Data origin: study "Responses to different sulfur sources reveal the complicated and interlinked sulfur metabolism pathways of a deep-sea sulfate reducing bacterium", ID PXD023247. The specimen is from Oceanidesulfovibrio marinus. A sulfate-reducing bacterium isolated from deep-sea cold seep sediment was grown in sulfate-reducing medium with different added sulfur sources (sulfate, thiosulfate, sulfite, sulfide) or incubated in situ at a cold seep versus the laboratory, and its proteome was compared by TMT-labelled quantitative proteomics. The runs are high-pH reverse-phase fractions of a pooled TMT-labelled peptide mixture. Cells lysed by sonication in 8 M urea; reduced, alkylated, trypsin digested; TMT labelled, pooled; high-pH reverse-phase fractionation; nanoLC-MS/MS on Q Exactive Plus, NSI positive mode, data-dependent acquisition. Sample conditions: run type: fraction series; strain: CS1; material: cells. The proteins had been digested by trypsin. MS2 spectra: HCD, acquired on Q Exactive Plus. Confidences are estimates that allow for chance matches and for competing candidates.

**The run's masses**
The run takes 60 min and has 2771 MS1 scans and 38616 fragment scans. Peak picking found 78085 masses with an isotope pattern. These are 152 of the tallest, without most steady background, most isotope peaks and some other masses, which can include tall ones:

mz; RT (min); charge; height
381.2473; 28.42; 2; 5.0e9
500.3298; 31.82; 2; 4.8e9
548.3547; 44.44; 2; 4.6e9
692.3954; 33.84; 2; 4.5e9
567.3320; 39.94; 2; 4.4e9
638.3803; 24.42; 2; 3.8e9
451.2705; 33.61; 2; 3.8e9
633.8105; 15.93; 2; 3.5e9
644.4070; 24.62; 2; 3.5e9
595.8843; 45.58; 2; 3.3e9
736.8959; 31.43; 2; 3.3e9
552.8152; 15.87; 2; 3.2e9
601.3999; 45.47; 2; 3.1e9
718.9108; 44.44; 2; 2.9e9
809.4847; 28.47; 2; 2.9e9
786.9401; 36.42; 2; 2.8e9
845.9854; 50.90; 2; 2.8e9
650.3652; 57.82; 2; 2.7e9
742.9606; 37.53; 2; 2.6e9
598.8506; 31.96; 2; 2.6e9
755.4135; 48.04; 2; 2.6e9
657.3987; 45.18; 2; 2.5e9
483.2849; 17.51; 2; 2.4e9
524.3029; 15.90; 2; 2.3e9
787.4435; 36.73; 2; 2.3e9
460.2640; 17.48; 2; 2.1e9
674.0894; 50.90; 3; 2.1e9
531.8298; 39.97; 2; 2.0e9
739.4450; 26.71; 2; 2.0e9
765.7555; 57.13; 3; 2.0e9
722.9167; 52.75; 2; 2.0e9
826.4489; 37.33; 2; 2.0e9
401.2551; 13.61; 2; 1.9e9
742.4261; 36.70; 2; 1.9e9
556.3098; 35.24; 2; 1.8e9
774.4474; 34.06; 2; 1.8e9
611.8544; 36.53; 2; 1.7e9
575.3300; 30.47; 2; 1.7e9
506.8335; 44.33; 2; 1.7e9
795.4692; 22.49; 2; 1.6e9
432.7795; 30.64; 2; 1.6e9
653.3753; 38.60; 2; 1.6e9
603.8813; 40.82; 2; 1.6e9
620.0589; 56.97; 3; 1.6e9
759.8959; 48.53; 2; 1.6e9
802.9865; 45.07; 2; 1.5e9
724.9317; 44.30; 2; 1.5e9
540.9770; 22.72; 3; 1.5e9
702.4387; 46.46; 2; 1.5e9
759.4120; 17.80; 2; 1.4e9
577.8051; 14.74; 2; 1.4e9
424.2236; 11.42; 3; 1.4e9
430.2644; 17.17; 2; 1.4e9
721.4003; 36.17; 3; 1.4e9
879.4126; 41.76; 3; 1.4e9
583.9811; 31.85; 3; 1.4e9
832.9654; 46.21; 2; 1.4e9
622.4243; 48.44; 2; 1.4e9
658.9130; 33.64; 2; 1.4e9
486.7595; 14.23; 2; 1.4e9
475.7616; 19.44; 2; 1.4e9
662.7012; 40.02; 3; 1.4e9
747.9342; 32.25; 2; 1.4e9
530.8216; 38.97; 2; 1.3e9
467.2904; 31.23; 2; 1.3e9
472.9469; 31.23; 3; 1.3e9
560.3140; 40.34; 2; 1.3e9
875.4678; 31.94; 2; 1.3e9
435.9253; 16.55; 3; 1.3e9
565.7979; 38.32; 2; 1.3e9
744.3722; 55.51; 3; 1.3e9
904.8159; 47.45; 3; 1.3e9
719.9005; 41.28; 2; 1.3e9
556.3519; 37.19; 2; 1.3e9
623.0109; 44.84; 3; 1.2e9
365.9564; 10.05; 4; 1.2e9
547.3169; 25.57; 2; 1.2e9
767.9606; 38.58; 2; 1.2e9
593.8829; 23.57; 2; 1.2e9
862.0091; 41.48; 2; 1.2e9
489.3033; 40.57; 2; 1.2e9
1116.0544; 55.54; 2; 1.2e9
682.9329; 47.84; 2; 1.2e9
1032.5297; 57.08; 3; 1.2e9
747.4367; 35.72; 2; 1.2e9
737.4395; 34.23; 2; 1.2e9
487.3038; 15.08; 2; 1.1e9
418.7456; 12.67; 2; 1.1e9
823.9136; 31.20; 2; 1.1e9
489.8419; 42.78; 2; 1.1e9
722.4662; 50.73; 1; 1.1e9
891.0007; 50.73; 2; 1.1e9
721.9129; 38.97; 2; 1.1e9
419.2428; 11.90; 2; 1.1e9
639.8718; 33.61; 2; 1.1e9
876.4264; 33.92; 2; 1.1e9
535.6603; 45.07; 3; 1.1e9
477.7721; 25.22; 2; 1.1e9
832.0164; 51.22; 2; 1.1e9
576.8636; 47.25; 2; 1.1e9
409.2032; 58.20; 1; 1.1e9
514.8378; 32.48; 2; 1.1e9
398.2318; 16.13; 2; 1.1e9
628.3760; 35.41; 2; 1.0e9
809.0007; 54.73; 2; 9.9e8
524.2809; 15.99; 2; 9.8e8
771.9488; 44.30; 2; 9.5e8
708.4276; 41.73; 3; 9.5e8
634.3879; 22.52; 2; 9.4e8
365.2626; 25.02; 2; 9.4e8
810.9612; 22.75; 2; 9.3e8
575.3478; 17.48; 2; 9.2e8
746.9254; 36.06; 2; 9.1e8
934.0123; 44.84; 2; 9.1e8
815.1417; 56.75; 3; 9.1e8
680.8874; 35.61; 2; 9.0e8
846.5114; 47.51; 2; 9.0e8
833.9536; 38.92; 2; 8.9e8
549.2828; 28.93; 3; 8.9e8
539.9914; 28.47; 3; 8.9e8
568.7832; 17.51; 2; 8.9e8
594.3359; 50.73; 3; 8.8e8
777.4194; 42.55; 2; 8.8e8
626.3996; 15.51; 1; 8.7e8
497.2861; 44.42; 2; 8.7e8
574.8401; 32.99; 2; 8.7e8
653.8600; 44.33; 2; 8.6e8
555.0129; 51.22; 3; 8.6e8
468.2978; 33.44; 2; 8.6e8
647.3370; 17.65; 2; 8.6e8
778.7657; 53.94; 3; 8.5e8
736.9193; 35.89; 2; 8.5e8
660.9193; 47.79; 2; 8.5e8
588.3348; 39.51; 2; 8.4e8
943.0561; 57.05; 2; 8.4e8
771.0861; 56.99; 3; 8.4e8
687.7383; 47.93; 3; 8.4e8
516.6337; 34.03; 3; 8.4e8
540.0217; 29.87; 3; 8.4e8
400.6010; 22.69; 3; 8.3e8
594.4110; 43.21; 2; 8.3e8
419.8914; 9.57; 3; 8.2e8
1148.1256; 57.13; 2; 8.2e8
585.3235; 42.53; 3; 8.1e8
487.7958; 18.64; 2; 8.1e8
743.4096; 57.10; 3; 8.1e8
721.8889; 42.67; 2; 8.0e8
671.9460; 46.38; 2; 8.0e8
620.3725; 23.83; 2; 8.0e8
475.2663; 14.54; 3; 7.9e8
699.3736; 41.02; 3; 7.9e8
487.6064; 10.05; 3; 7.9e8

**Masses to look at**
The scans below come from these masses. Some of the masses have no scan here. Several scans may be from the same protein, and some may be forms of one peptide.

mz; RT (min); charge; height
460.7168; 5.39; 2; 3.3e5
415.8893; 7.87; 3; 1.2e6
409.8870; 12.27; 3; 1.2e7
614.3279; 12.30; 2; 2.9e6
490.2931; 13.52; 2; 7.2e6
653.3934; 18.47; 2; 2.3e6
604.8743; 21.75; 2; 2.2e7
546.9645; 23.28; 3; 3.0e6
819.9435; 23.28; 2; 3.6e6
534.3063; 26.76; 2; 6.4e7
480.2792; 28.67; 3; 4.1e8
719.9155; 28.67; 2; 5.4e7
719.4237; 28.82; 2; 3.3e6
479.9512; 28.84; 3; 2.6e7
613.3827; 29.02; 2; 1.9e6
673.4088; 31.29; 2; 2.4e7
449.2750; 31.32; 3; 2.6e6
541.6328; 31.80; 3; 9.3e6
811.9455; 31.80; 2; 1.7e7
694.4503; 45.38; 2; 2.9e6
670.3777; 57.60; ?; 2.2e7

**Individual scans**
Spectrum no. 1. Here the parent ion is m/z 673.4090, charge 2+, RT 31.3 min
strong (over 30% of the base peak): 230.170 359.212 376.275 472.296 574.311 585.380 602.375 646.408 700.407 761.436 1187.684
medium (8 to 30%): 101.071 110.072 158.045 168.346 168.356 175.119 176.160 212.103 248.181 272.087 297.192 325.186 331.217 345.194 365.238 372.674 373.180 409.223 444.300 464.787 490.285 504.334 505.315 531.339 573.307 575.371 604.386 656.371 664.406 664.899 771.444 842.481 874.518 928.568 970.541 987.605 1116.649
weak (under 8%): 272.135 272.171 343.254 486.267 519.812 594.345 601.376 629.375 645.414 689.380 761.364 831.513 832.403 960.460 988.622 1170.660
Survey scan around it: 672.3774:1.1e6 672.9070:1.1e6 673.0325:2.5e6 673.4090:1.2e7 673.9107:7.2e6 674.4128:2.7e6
Peak annotations: Q immonium (101.071); intact tag (230.170); a1 (331.217); b1 (359.212); y1 (376.275); a2 (444.300); b2 (472.296); y2 (504.334); y3 (575.371); b3 (585.380); y4 (646.408); p-H2O 2+ (664.406); p-NH3 2+ (664.899); b4 (700.407); y5 (761.436); b5 (771.444); b6 (842.481); y6 (874.518); b7 (970.541); y7 (987.605)
Candidate: [TMT6plex]-ELLDAAQK[TMT6plex]
Assignment confidence: 99%

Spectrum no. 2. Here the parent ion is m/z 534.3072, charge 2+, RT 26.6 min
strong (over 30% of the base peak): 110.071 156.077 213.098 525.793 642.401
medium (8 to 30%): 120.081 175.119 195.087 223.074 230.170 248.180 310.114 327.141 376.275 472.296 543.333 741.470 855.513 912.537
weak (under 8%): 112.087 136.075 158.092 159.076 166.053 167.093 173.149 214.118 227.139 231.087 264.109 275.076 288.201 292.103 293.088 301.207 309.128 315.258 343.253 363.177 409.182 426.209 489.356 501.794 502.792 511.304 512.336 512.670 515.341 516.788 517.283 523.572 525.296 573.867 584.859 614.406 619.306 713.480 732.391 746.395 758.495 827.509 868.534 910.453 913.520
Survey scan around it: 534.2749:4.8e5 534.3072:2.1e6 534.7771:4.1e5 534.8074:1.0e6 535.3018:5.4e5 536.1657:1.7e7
Peak annotations: H immonium (110.071); y1 (156.077); y2-H2O (195.087); y2 (213.098); internal-VN (214.118); intact tag (230.170); y3-H2O (309.128); y3-NH3 (310.114); a1 (315.258); y3 (327.141); b1 (343.253); y4-NH3 (409.182); y4 (426.209); b2 (472.296); a3 (515.341); p-H2O 2+ (525.296); p-NH3 2+ (525.793); b3 (543.333); a4 (614.406); b4 (642.401); a5 (713.480); b5 (741.470); b6 (855.513); b7 (912.537)
Candidate: [TMT6plex]-LEAVVNGH
Assignment confidence: 99%

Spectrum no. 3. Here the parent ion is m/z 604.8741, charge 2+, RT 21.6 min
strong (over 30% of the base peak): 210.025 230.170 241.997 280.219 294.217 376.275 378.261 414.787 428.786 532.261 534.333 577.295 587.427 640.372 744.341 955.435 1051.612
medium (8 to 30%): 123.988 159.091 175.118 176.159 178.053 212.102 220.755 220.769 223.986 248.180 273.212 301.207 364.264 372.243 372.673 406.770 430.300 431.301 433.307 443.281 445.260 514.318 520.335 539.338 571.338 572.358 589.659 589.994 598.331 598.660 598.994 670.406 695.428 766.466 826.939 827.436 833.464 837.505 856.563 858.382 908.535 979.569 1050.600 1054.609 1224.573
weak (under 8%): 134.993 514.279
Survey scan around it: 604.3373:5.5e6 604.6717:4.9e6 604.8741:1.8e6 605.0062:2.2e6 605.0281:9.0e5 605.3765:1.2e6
Peak annotations: intact tag (230.170); a1 (273.212); b1 (301.207); b2 (372.243); y1 (376.275); b3 (443.281); b4 (514.318); y2 (539.338); b5 (571.338); b6 (670.406); y4 (695.428); y5 (766.466); b7 (833.464); y6 (837.505); y7 (908.535)
Candidate: [TMT6plex]-AAAAGVYK[TMT6plex]
Assignment confidence: 90%
Looks chimeric with: [TMT6plex]-K[TMT6plex]PATPNPDWNGR, 3+, precursor 604.34. Ions: y1 (175.118); y4 (532.261); y6 (744.341); b4 (856.563); y7 (858.382); y8 (955.435); y11 (1224.573)

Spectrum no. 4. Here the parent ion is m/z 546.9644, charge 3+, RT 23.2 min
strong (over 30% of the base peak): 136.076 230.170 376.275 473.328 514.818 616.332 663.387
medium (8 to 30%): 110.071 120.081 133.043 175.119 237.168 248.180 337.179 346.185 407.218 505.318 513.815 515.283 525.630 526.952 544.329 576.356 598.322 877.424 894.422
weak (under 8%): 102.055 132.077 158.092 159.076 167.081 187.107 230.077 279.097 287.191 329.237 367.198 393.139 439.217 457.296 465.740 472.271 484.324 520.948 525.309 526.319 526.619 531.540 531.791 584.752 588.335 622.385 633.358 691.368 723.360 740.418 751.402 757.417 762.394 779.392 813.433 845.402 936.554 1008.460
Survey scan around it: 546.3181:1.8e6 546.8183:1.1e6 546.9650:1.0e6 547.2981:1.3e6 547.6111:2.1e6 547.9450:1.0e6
Peak annotations: E immonium (102.055); intact tag (230.170); y1 (376.275); b2 (457.296); y2 (505.318); p-CH4SO 3+ (525.630); b3-H2O (526.319); b3 (544.329); y3 (576.356); y4 (663.387); b4 (691.368); b5 (762.394); b6-CH4SO (813.433); b6 (877.424)
Candidate: [TMT6plex]-LNSM[Oxidation]ADVSAEK[TMT6plex]
Assignment confidence: 99%

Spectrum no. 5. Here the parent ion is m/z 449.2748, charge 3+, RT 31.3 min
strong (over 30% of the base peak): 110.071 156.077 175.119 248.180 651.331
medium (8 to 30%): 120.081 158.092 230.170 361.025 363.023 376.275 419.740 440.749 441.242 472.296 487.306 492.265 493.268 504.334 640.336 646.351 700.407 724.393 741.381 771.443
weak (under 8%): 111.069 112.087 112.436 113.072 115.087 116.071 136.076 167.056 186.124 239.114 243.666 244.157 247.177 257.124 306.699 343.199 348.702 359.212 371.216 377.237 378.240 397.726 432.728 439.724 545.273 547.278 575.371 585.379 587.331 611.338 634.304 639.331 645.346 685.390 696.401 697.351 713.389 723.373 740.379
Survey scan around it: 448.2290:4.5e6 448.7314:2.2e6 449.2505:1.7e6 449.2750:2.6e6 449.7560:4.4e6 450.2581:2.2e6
The same neutral mass as scan 1, in a different charge state and at about the same time. The peaks in common include that scan's b1, b2, b3, b4, b5, y1, y2 and y3.
Peak annotations: intact tag (230.170); y2-NH3 2+ (244.157); b1 (359.212); y1 (376.275); b2 (472.296); y2-NH3 (487.306); y2 (504.334); y3 (575.371); b3 (585.379); b4 (700.407); b5 (771.443)
Candidate: [TMT6plex]-ELLDAAQK[TMT6plex]
Assignment confidence: 99%

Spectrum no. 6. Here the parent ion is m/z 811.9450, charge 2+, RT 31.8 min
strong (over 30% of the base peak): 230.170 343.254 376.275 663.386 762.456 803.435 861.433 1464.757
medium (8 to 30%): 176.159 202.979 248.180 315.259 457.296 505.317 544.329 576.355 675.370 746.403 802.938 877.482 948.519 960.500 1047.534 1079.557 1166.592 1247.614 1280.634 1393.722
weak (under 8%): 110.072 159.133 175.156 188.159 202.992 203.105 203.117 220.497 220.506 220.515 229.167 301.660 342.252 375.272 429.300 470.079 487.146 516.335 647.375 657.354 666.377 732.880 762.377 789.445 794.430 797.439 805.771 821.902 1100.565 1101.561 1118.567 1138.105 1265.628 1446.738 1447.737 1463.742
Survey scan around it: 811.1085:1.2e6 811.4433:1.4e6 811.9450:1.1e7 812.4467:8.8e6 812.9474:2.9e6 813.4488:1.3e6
Compared with scan 4, this peptide measures about 16.00 Da lighter. The peaks in common include scan 4's b2, b3, y1, y2, y3 and y4. Moved by the same mass: that scan's b4 to 675.370, b5 to 746.403, b6 to 861.433.
Peak annotations: intact tag (230.170); a1 (315.259); b1 (343.254); y1 (376.275); a2 (429.300); b2 (457.296); y2 (505.317); a3 (516.335); b3 (544.329); y3 (576.355); a4 (647.375); b4-H2O (657.354); y4 (663.386); b4 (675.370); b5 (746.403); y5 (762.456); p-H2O 2+ (802.938); p-NH3 2+ (803.435); b6 (861.433); y6 (877.482); y7 (948.519); b7 (960.500); b8 (1047.534); y8 (1079.557); b9-H2O (1100.565); b9-H2O M+1 (1101.561); b9 (1118.567); y9 (1166.592); b10 (1247.614); y10 (1280.634)
Candidate: [TMT6plex]-LNSMADVSAEK[TMT6plex]
Assignment confidence: 99%

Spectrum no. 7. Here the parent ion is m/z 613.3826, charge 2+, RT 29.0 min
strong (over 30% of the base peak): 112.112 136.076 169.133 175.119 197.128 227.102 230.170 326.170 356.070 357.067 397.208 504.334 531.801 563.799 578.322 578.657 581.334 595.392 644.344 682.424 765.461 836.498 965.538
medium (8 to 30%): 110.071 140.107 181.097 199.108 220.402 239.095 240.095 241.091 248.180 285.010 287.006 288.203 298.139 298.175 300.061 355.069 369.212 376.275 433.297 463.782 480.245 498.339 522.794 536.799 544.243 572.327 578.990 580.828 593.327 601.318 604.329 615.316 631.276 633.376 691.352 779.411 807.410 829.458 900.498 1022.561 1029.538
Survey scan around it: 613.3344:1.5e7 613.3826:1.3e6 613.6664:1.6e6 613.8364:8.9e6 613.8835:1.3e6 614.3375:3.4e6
Peak annotations: Y immonium (136.076); intact tag (230.170); y1 (376.275)
Candidate: [TMT6plex]-SGYTLVK[TMT6plex]
Assignment confidence: 45%
Runners-up: other [55%]

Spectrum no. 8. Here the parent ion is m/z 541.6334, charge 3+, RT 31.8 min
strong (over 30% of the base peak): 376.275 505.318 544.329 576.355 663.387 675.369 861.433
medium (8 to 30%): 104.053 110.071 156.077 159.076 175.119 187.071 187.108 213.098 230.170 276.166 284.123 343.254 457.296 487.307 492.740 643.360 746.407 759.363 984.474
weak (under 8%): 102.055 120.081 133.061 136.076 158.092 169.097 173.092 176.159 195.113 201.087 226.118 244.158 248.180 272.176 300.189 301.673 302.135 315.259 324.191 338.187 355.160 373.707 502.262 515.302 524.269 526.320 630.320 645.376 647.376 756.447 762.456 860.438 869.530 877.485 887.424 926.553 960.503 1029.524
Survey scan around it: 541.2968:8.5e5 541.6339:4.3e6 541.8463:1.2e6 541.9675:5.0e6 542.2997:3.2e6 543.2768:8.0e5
Same neutral mass as scan 6, at another charge and at about the same time. Shared peaks include scan 6's b6, b7, y1, y2, y3, y4, y5 and y6.
Peak annotations: E immonium (102.055); M immonium (104.053); internal-SA (159.076); internal-VS-H2O (169.097); internal-AE-CO (173.092); internal-AD (187.071); internal-VS (187.108); internal-AE (201.087); intact tag (230.170); y2-H2O 2+ (244.158); internal-DVS-H2O (284.123); internal-DVS (302.135); a1 (315.259); b1 (343.254); y1 (376.275); b2 (457.296); y2-H2O (487.307); y2 (505.318); b3-H2O (526.320); b3 (544.329); y3 (576.355); y4-H2O (645.376); a4 (647.376); y4 (663.387); b4 (675.369); b5 (746.407); y5 (762.456); b6 (861.433); y6 (877.485); b7 (960.503); b8-H2O (1029.524)
Candidate: [TMT6plex]-LNSMADVSAEK[TMT6plex]
Assignment confidence: 99%

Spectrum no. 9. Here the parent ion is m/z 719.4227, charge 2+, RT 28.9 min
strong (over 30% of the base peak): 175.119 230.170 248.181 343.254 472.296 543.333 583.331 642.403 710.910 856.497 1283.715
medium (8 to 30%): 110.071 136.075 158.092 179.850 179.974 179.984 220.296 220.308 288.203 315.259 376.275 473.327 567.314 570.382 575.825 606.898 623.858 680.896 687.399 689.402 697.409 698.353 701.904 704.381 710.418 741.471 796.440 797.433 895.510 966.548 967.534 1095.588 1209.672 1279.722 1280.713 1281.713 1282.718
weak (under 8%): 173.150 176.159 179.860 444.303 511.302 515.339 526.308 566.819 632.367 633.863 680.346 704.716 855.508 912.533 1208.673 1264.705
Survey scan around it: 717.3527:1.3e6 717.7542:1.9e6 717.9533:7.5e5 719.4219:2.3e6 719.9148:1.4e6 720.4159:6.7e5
Against scan 2, the neutral mass is about 370.23 Da heavier. Recurring here: scan 2's b1, b2, b3, b4, b5, b6 and b7. Moved by the same mass: scan 2's y1 to 526.308 (y4 here), y2 to 583.331 (y5 here), y4 to 796.440 (y7 here).
Peak annotations: H immonium (110.071); y1-NH3 (158.092); y1 (175.119); intact tag (230.170); y2 (288.203); a1 (315.259); b1 (343.254); a2 (444.303); b2 (472.296); a3 (515.339); y4 (526.308); b3 (543.333); b9-H2O 2+ (566.819); b9-NH3 2+ (567.314); b9 2+ (575.825); y5 (583.331); b10-NH3 2+ (623.858); b10 2+ (632.367); b4 (642.403); y6-NH3 (680.346); p-H2O 2+ (710.418); p-NH3 2+ (710.910); b5 (741.471); y7 (796.440); b6 (855.508); y8 (895.510); b7 (912.533); y9 (966.548); y10 (1095.588)
Candidate: [TMT6plex]-LEAVVNGHTLR
Assignment confidence: 99%

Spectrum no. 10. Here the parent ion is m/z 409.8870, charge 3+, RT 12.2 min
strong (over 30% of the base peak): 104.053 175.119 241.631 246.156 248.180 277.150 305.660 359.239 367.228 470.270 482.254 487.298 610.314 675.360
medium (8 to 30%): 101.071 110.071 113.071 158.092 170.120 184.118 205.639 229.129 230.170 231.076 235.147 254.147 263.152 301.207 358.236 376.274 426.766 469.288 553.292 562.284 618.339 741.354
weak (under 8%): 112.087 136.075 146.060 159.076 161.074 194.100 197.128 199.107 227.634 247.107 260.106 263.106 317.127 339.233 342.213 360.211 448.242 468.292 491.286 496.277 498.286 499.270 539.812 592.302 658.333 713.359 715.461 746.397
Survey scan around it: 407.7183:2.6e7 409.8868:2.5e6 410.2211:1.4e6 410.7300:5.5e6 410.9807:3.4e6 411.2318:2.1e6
Peak annotations: Q immonium (101.071); M immonium (104.053); H immonium (110.071); R-NH3 immonium (112.087); y1-NH3 (158.092); y1 (175.119); b1 2+ (184.118); y2-NH3 (229.129); intact tag (230.170); b2 2+ (241.631); y2 (246.156); internal-MQ (260.106); b3 2+ (277.150); b4 2+ (305.660); internal-GMQ (317.127); a1 (339.233); y3-NH3 (342.213); y3 (359.239); b1 (367.228); y4-H2O (469.288); y4-NH3 (470.270); b2 (482.254); y4 (487.298); b3 (553.292); b4-H2O (592.302); b4 (610.314); y5 (618.339); y6-NH3 (658.333); y6 (675.360); a5 (713.359); b5 (741.354); y7 (746.397)
Candidate: [TMT6plex]-HDAGMQLAR
Assignment confidence: 99%

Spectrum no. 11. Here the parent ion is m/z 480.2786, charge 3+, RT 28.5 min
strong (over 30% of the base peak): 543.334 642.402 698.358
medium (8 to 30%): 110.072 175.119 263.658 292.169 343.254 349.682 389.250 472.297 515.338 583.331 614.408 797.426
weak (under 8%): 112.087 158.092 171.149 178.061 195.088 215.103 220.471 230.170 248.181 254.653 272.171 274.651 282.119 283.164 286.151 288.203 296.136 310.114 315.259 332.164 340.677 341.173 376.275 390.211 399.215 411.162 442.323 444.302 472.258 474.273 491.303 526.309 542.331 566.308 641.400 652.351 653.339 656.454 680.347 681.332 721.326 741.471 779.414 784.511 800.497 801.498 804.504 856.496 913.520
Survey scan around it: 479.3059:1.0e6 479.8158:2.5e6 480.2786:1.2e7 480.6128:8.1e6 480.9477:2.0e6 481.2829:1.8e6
Against scan 9, this peptide measures about 0.98 Da heavier. Recurring here: scan 9's b2, b3, b4, b5, y1, y2, y4 and y5. Moved by the same mass: scan 9's b6 to 856.496, b7 to 913.520, y7 to 797.426.
Peak annotations: H immonium (110.072); R-NH3 immonium (112.087); y1-NH3 (158.092); y1 (175.119); internal-GH (195.088); internal-VN[Deamidated] (215.103); intact tag (230.170); y4-H2O 2+ (254.653); y4 2+ (263.658); y5-H2O 2+ (283.164); y2 (288.203); y5 2+ (292.169); internal-GHT (296.136); internal-N[Deamidated]GH (310.114); a1 (315.259); y6-H2O 2+ (340.677); y6-NH3 2+ (341.173); b1 (343.254); y6 2+ (349.682); y3 (389.250); y7-H2O 2+ (390.211); y7 2+ (399.215); internal-N[Deamidated]GHT (411.162); a2 (444.302); b2 (472.297); p-H2O 3+ (474.273); a3 (515.338); y4 (526.309); b3 (543.334); y5-NH3 (566.308); y5 (583.331); a4 (614.408); b4 (642.402); y6-H2O (680.347); y6-NH3 (681.332); y6 (698.358); b5 (741.471); y7-H2O (779.414); y7 (797.426); b6 (856.496); b7 (913.520)
Candidate: [TMT6plex]-LEAVVN[Deamidated]GHTLR
Assignment confidence: 99%

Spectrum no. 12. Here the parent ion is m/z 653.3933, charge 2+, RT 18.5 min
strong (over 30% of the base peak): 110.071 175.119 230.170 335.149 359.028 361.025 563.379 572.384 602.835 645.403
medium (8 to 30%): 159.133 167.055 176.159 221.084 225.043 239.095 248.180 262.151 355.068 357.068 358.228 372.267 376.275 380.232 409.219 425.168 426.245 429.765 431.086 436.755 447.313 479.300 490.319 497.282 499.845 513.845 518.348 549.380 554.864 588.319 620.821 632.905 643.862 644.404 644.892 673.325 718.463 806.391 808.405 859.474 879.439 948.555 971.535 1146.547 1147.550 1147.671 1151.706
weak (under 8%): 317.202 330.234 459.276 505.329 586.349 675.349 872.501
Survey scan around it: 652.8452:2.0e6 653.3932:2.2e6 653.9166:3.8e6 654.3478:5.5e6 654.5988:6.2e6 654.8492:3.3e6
Peak annotations: intact tag (230.170); a1 (330.234); b1 (358.228); y1 (376.275); y2 (447.313); b2 (459.276); y3 (518.348); b3 (588.319); b4 (675.349); y5 (718.463); b6 (859.474); y7 (948.555)
Candidate: [TMT6plex]-QTESIAAK[TMT6plex]
Assignment confidence: 90%
Looks chimeric with: [TMT6plex]-SGTGFEAPPGR, 2+, precursor 652.84. Ions: y1 (175.119); y4 (426.245); y5 (497.282); b6 (808.405); b7 (879.439)

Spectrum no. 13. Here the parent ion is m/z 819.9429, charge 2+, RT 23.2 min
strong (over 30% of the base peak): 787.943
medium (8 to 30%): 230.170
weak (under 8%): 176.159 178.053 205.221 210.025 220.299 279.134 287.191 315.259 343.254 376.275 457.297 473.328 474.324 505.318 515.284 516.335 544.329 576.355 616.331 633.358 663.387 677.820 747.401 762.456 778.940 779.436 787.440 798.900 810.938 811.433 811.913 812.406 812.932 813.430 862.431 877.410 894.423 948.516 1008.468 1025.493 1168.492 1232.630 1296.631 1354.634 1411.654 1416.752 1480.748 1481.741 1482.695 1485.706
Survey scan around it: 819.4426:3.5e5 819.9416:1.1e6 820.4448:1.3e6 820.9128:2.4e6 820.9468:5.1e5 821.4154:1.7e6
The same neutral mass as scan 4, at another charge and at about the same time. The peaks in common include that scan's b2, b3, y1, y2, y3 and y4.
Peak annotations: intact tag (230.170); a1 (315.259); b1 (343.254); y1 (376.275); b2 (457.297); y2 (505.318); a3 (516.335); b3 (544.329); y3 (576.355); y4 (663.387); y5 (762.456); p-CH4SO 2+ (787.943); p-H2O 2+ (810.938); p-NH3 2+ (811.433); b6-CH4SO (813.430); y7 (948.516); y10-CH4SO (1232.630); y10 (1296.631)
Candidate: [TMT6plex]-LNSM[Oxidation]ADVSAEK[TMT6plex]
Assignment confidence: 99%

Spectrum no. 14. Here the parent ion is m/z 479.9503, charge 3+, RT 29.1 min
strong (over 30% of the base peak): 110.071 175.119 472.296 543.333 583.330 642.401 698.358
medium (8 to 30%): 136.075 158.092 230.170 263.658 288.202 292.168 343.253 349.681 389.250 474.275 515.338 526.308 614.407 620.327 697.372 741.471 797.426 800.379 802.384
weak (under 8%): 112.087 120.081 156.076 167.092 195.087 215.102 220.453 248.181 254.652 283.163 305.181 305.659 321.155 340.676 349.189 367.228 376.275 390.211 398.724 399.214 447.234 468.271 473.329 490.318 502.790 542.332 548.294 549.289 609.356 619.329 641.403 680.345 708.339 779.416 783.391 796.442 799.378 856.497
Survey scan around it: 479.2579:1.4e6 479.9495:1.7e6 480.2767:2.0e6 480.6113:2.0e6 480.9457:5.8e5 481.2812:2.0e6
Same neutral mass as scan 9, in a different charge state and at about the same time. The peaks in common include that scan's b3, b4, b5, y1, y2, y4, y5 and y7.
Peak annotations: H immonium (110.071); R-NH3 immonium (112.087); y1-NH3 (158.092); internal-GH-CO (167.092); y1 (175.119); internal-GH (195.087); intact tag (230.170); y4-H2O 2+ (254.652); y4 2+ (263.658); y5-H2O 2+ (283.163); y2 (288.202); y5 2+ (292.168); y6-NH3 2+ (340.676); b1 (343.253); y6 2+ (349.189); y3 (389.250); y7-NH3 2+ (390.211); y7 2+ (398.724); b2 (472.296); p-NH3 3+ (474.275); a3 (515.338); y4 (526.308); b3 (543.333); y10 2+ (548.294); y5 (583.330); a4 (614.407); b4 (642.401); y6-NH3 (680.345); y6 (697.372); b5 (741.471); y7-NH3 (779.416); y7 (796.442)
Candidate: [TMT6plex]-LEAVVNGHTLR
Assignment confidence: 99%

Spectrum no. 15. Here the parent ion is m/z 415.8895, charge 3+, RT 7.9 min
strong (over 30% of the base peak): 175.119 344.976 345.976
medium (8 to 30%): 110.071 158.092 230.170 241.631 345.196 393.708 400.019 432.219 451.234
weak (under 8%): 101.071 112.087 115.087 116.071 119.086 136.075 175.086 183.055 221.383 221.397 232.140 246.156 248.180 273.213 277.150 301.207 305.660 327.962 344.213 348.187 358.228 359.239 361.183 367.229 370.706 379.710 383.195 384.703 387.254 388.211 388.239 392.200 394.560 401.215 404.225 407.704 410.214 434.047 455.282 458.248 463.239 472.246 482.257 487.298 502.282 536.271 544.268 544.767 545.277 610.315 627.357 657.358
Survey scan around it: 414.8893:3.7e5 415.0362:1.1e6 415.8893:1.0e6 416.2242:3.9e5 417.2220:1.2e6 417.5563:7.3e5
Peak annotations: Q immonium (101.071); H immonium (110.071); R-NH3 immonium (112.087); y1-NH3 (158.092); y1 (175.119); intact tag (230.170); b2 2+ (241.631); y2 (246.156); b3 2+ (277.150); b4 2+ (305.660); y3 (359.239); b1 (367.229); b2 (482.257); y4 (487.298); b4 (610.315); y6-CH4SO (627.357)
Candidate: [TMT6plex]-HDAGM[Oxidation]QLAR with an M+2 precursor
Assignment confidence: 99%

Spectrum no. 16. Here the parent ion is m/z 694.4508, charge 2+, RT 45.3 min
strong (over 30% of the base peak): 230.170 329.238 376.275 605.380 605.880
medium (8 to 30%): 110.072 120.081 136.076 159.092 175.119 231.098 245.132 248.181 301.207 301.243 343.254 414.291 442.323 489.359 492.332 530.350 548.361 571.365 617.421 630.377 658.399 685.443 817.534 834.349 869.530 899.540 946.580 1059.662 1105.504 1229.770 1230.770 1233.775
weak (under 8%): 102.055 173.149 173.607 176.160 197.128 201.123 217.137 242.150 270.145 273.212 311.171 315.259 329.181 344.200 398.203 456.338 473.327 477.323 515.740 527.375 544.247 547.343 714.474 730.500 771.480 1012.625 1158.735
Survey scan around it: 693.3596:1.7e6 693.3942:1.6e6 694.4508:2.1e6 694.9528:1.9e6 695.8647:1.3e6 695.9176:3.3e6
Peak annotations: E immonium (102.055); intact tag (230.170); a1 (301.243); internal-SLQ-H2O (311.171); internal-SLQ (329.181); b1 (329.238); y1 (376.275); b2 (442.323); y2 (489.359); b3 (571.365); y3 (617.421); b4 (658.399); p-H2O 2+ (685.443); y4 (730.500); b5 (771.480); y5 (817.534); b6 (899.540); y6 (946.580); b7 (1012.625); y7 (1059.662)
Candidate: [TMT6plex]-VLESLQLK[TMT6plex]
Assignment confidence: 99%

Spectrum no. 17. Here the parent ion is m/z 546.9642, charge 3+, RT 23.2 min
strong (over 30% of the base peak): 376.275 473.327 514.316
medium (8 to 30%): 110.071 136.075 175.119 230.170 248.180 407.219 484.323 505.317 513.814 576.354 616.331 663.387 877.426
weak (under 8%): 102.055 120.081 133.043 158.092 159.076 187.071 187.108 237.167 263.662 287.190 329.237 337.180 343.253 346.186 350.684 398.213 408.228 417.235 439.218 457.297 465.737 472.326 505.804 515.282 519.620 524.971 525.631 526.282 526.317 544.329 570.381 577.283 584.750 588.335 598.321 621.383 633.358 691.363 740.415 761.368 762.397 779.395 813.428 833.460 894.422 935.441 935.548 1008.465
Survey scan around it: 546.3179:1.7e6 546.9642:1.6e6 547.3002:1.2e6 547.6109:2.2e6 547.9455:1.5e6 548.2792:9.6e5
The same neutral mass as scan 13, at another charge and at about the same time. The peaks in common include scan 13's b1, b2, b3, y1, y2, y3 and y4.
Peak annotations: E immonium (102.055); intact tag (230.170); b1 (343.253); y1 (376.275); b2 (457.297); y2 (505.317); p-CH4SO 3+ (525.631); b3-H2O (526.317); b3 (544.329); y3 (576.354); y4 (663.387); b4 (691.363); b5 (762.397); b6-CH4SO (813.428); b6 (877.426)
Candidate: [TMT6plex]-LNSM[Oxidation]ADVSAEK[TMT6plex]
Assignment confidence: 99%
Looks chimeric with: [TMT6plex]-AM[Oxidation]ELNPDHPLVR, 3+, precursor 546.29. Ions: y1 (175.119); y4 (484.323); b3 (577.283); y5 (621.383); y7 (833.460)

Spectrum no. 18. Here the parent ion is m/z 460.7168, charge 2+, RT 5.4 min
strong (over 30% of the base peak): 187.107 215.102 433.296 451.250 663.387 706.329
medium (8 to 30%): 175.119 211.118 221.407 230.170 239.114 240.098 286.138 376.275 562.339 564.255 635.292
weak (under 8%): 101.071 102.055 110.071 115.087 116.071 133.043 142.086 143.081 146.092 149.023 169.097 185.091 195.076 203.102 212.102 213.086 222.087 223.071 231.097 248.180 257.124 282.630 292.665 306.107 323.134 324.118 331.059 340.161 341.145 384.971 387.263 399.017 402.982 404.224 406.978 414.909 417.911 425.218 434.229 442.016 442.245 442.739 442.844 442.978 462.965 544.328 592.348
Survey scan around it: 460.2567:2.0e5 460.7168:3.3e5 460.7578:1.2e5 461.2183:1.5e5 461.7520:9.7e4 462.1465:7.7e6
Peak annotations: no assignments
Candidate: no reliable match

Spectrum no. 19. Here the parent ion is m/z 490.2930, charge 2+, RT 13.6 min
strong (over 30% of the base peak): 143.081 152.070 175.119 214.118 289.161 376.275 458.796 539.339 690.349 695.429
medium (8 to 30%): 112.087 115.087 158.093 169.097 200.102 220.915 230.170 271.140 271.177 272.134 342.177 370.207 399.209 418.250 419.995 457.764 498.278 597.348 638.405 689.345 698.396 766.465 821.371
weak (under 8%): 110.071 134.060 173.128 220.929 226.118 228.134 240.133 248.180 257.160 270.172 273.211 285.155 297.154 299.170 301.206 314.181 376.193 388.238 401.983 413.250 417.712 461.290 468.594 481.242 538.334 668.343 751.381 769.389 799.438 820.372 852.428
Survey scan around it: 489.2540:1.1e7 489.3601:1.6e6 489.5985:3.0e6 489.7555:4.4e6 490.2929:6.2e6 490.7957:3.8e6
Against scan 3, this peptide measures about 229.16 Da lighter. Shared peaks include that scan's y1, y2, y4 and y5. Moved by the same mass: scan 3's b2 to 143.081, b3 to 214.118, b4 to 285.155, b5 to 342.177.
Peak annotations: a2 (115.087); b2 (143.081); internal-AAG (200.102); b3 (214.118); internal-AGV (228.134); intact tag (230.170); a4 (257.160); internal-AAAG (271.140); b4 (285.155); internal-AAGV (299.170); a5 (314.181); b5 (342.177); y1 (376.275); y2 (539.339); y3 (638.405); y4 (695.429); y5 (766.465)
Candidate: AAAAGVYK[TMT6plex]
Assignment confidence: 99%

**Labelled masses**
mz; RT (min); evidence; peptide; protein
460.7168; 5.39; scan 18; unlabelled; -
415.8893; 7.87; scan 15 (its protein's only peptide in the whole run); [TMT6plex]-HDAGM[Oxidation]QLAR with an M+2 precursor; Phosphoribosyltransferase (A0A6P1ZDC2) (rests on one peptide)
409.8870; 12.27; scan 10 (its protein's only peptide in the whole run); [TMT6plex]-HDAGMQLAR; Phosphoribosyltransferase (A0A6P1ZDC2) (rests on one peptide)
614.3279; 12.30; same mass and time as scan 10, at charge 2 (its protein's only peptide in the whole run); [TMT6plex]-HDAGMQLAR; Phosphoribosyltransferase (A0A6P1ZDC2) (rests on one peptide)
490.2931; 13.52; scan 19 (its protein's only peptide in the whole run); AAAAGVYK[TMT6plex]; ABM domain-containing protein (A0ABX6NJG8) (rests on one peptide)
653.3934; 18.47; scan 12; [TMT6plex]-QTESIAAK[TMT6plex]; Methyl-accepting chemotaxis protein (A0ABX6NH34)
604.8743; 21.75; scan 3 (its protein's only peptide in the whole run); [TMT6plex]-AAAAGVYK[TMT6plex]; ABM domain-containing protein (A0ABX6NJG8) (rests on one peptide)
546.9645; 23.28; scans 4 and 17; [TMT6plex]-LNSM[Oxidation]ADVSAEK[TMT6plex]; Methyl-accepting chemotaxis protein (A0ABX6NH34)
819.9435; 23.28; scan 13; [TMT6plex]-LNSM[Oxidation]ADVSAEK[TMT6plex]; Methyl-accepting chemotaxis protein (A0ABX6NH34)
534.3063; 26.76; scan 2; [TMT6plex]-LEAVVNGH; Osmotically inducible protein OsmC (A0A6P1ZK12)
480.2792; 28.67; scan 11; [TMT6plex]-LEAVVN[Deamidated]GHTLR; Osmotically inducible protein OsmC (A0A6P1ZK12)
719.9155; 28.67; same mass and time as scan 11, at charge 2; [TMT6plex]-LEAVVN[Deamidated]GHTLR; Osmotically inducible protein OsmC (A0A6P1ZK12)
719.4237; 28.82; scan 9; [TMT6plex]-LEAVVNGHTLR; Osmotically inducible protein OsmC (A0A6P1ZK12)
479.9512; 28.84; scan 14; [TMT6plex]-LEAVVNGHTLR; Osmotically inducible protein OsmC (A0A6P1ZK12)
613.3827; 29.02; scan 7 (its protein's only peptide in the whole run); [TMT6plex]-SGYTLVK[TMT6plex] (only a guess); murB, if the peptide is right (rests on one peptide)
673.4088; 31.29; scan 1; [TMT6plex]-ELLDAAQK[TMT6plex]; Methyl-accepting chemotaxis protein (A0ABX6NH34)
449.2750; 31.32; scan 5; [TMT6plex]-ELLDAAQK[TMT6plex]; Methyl-accepting chemotaxis protein (A0ABX6NH34)
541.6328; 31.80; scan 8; [TMT6plex]-LNSMADVSAEK[TMT6plex]; Methyl-accepting chemotaxis protein (A0ABX6NH34)
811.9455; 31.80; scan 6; [TMT6plex]-LNSMADVSAEK[TMT6plex]; Methyl-accepting chemotaxis protein (A0ABX6NH34)
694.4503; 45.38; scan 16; [TMT6plex]-VLESLQLK[TMT6plex]; Na/Pi cotransporter family protein (A0ABX6NAR4)
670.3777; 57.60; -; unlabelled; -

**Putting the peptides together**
- Scans 1, 4, 5, 6, 8, 12, 13 and 17: 3 peptides of Methyl-accepting chemotaxis protein (E8L03_11560, A0ABX6NH34). These scans cover residues 38-48, 286-293 and 570-577 of its 803 residues.
- Scans 2, 9, 11 and 14: 2 peptides of Osmotically inducible protein OsmC (DQK91_04520, A0A6P1ZK12). These scans cover residues 14-24 of its 131 residues.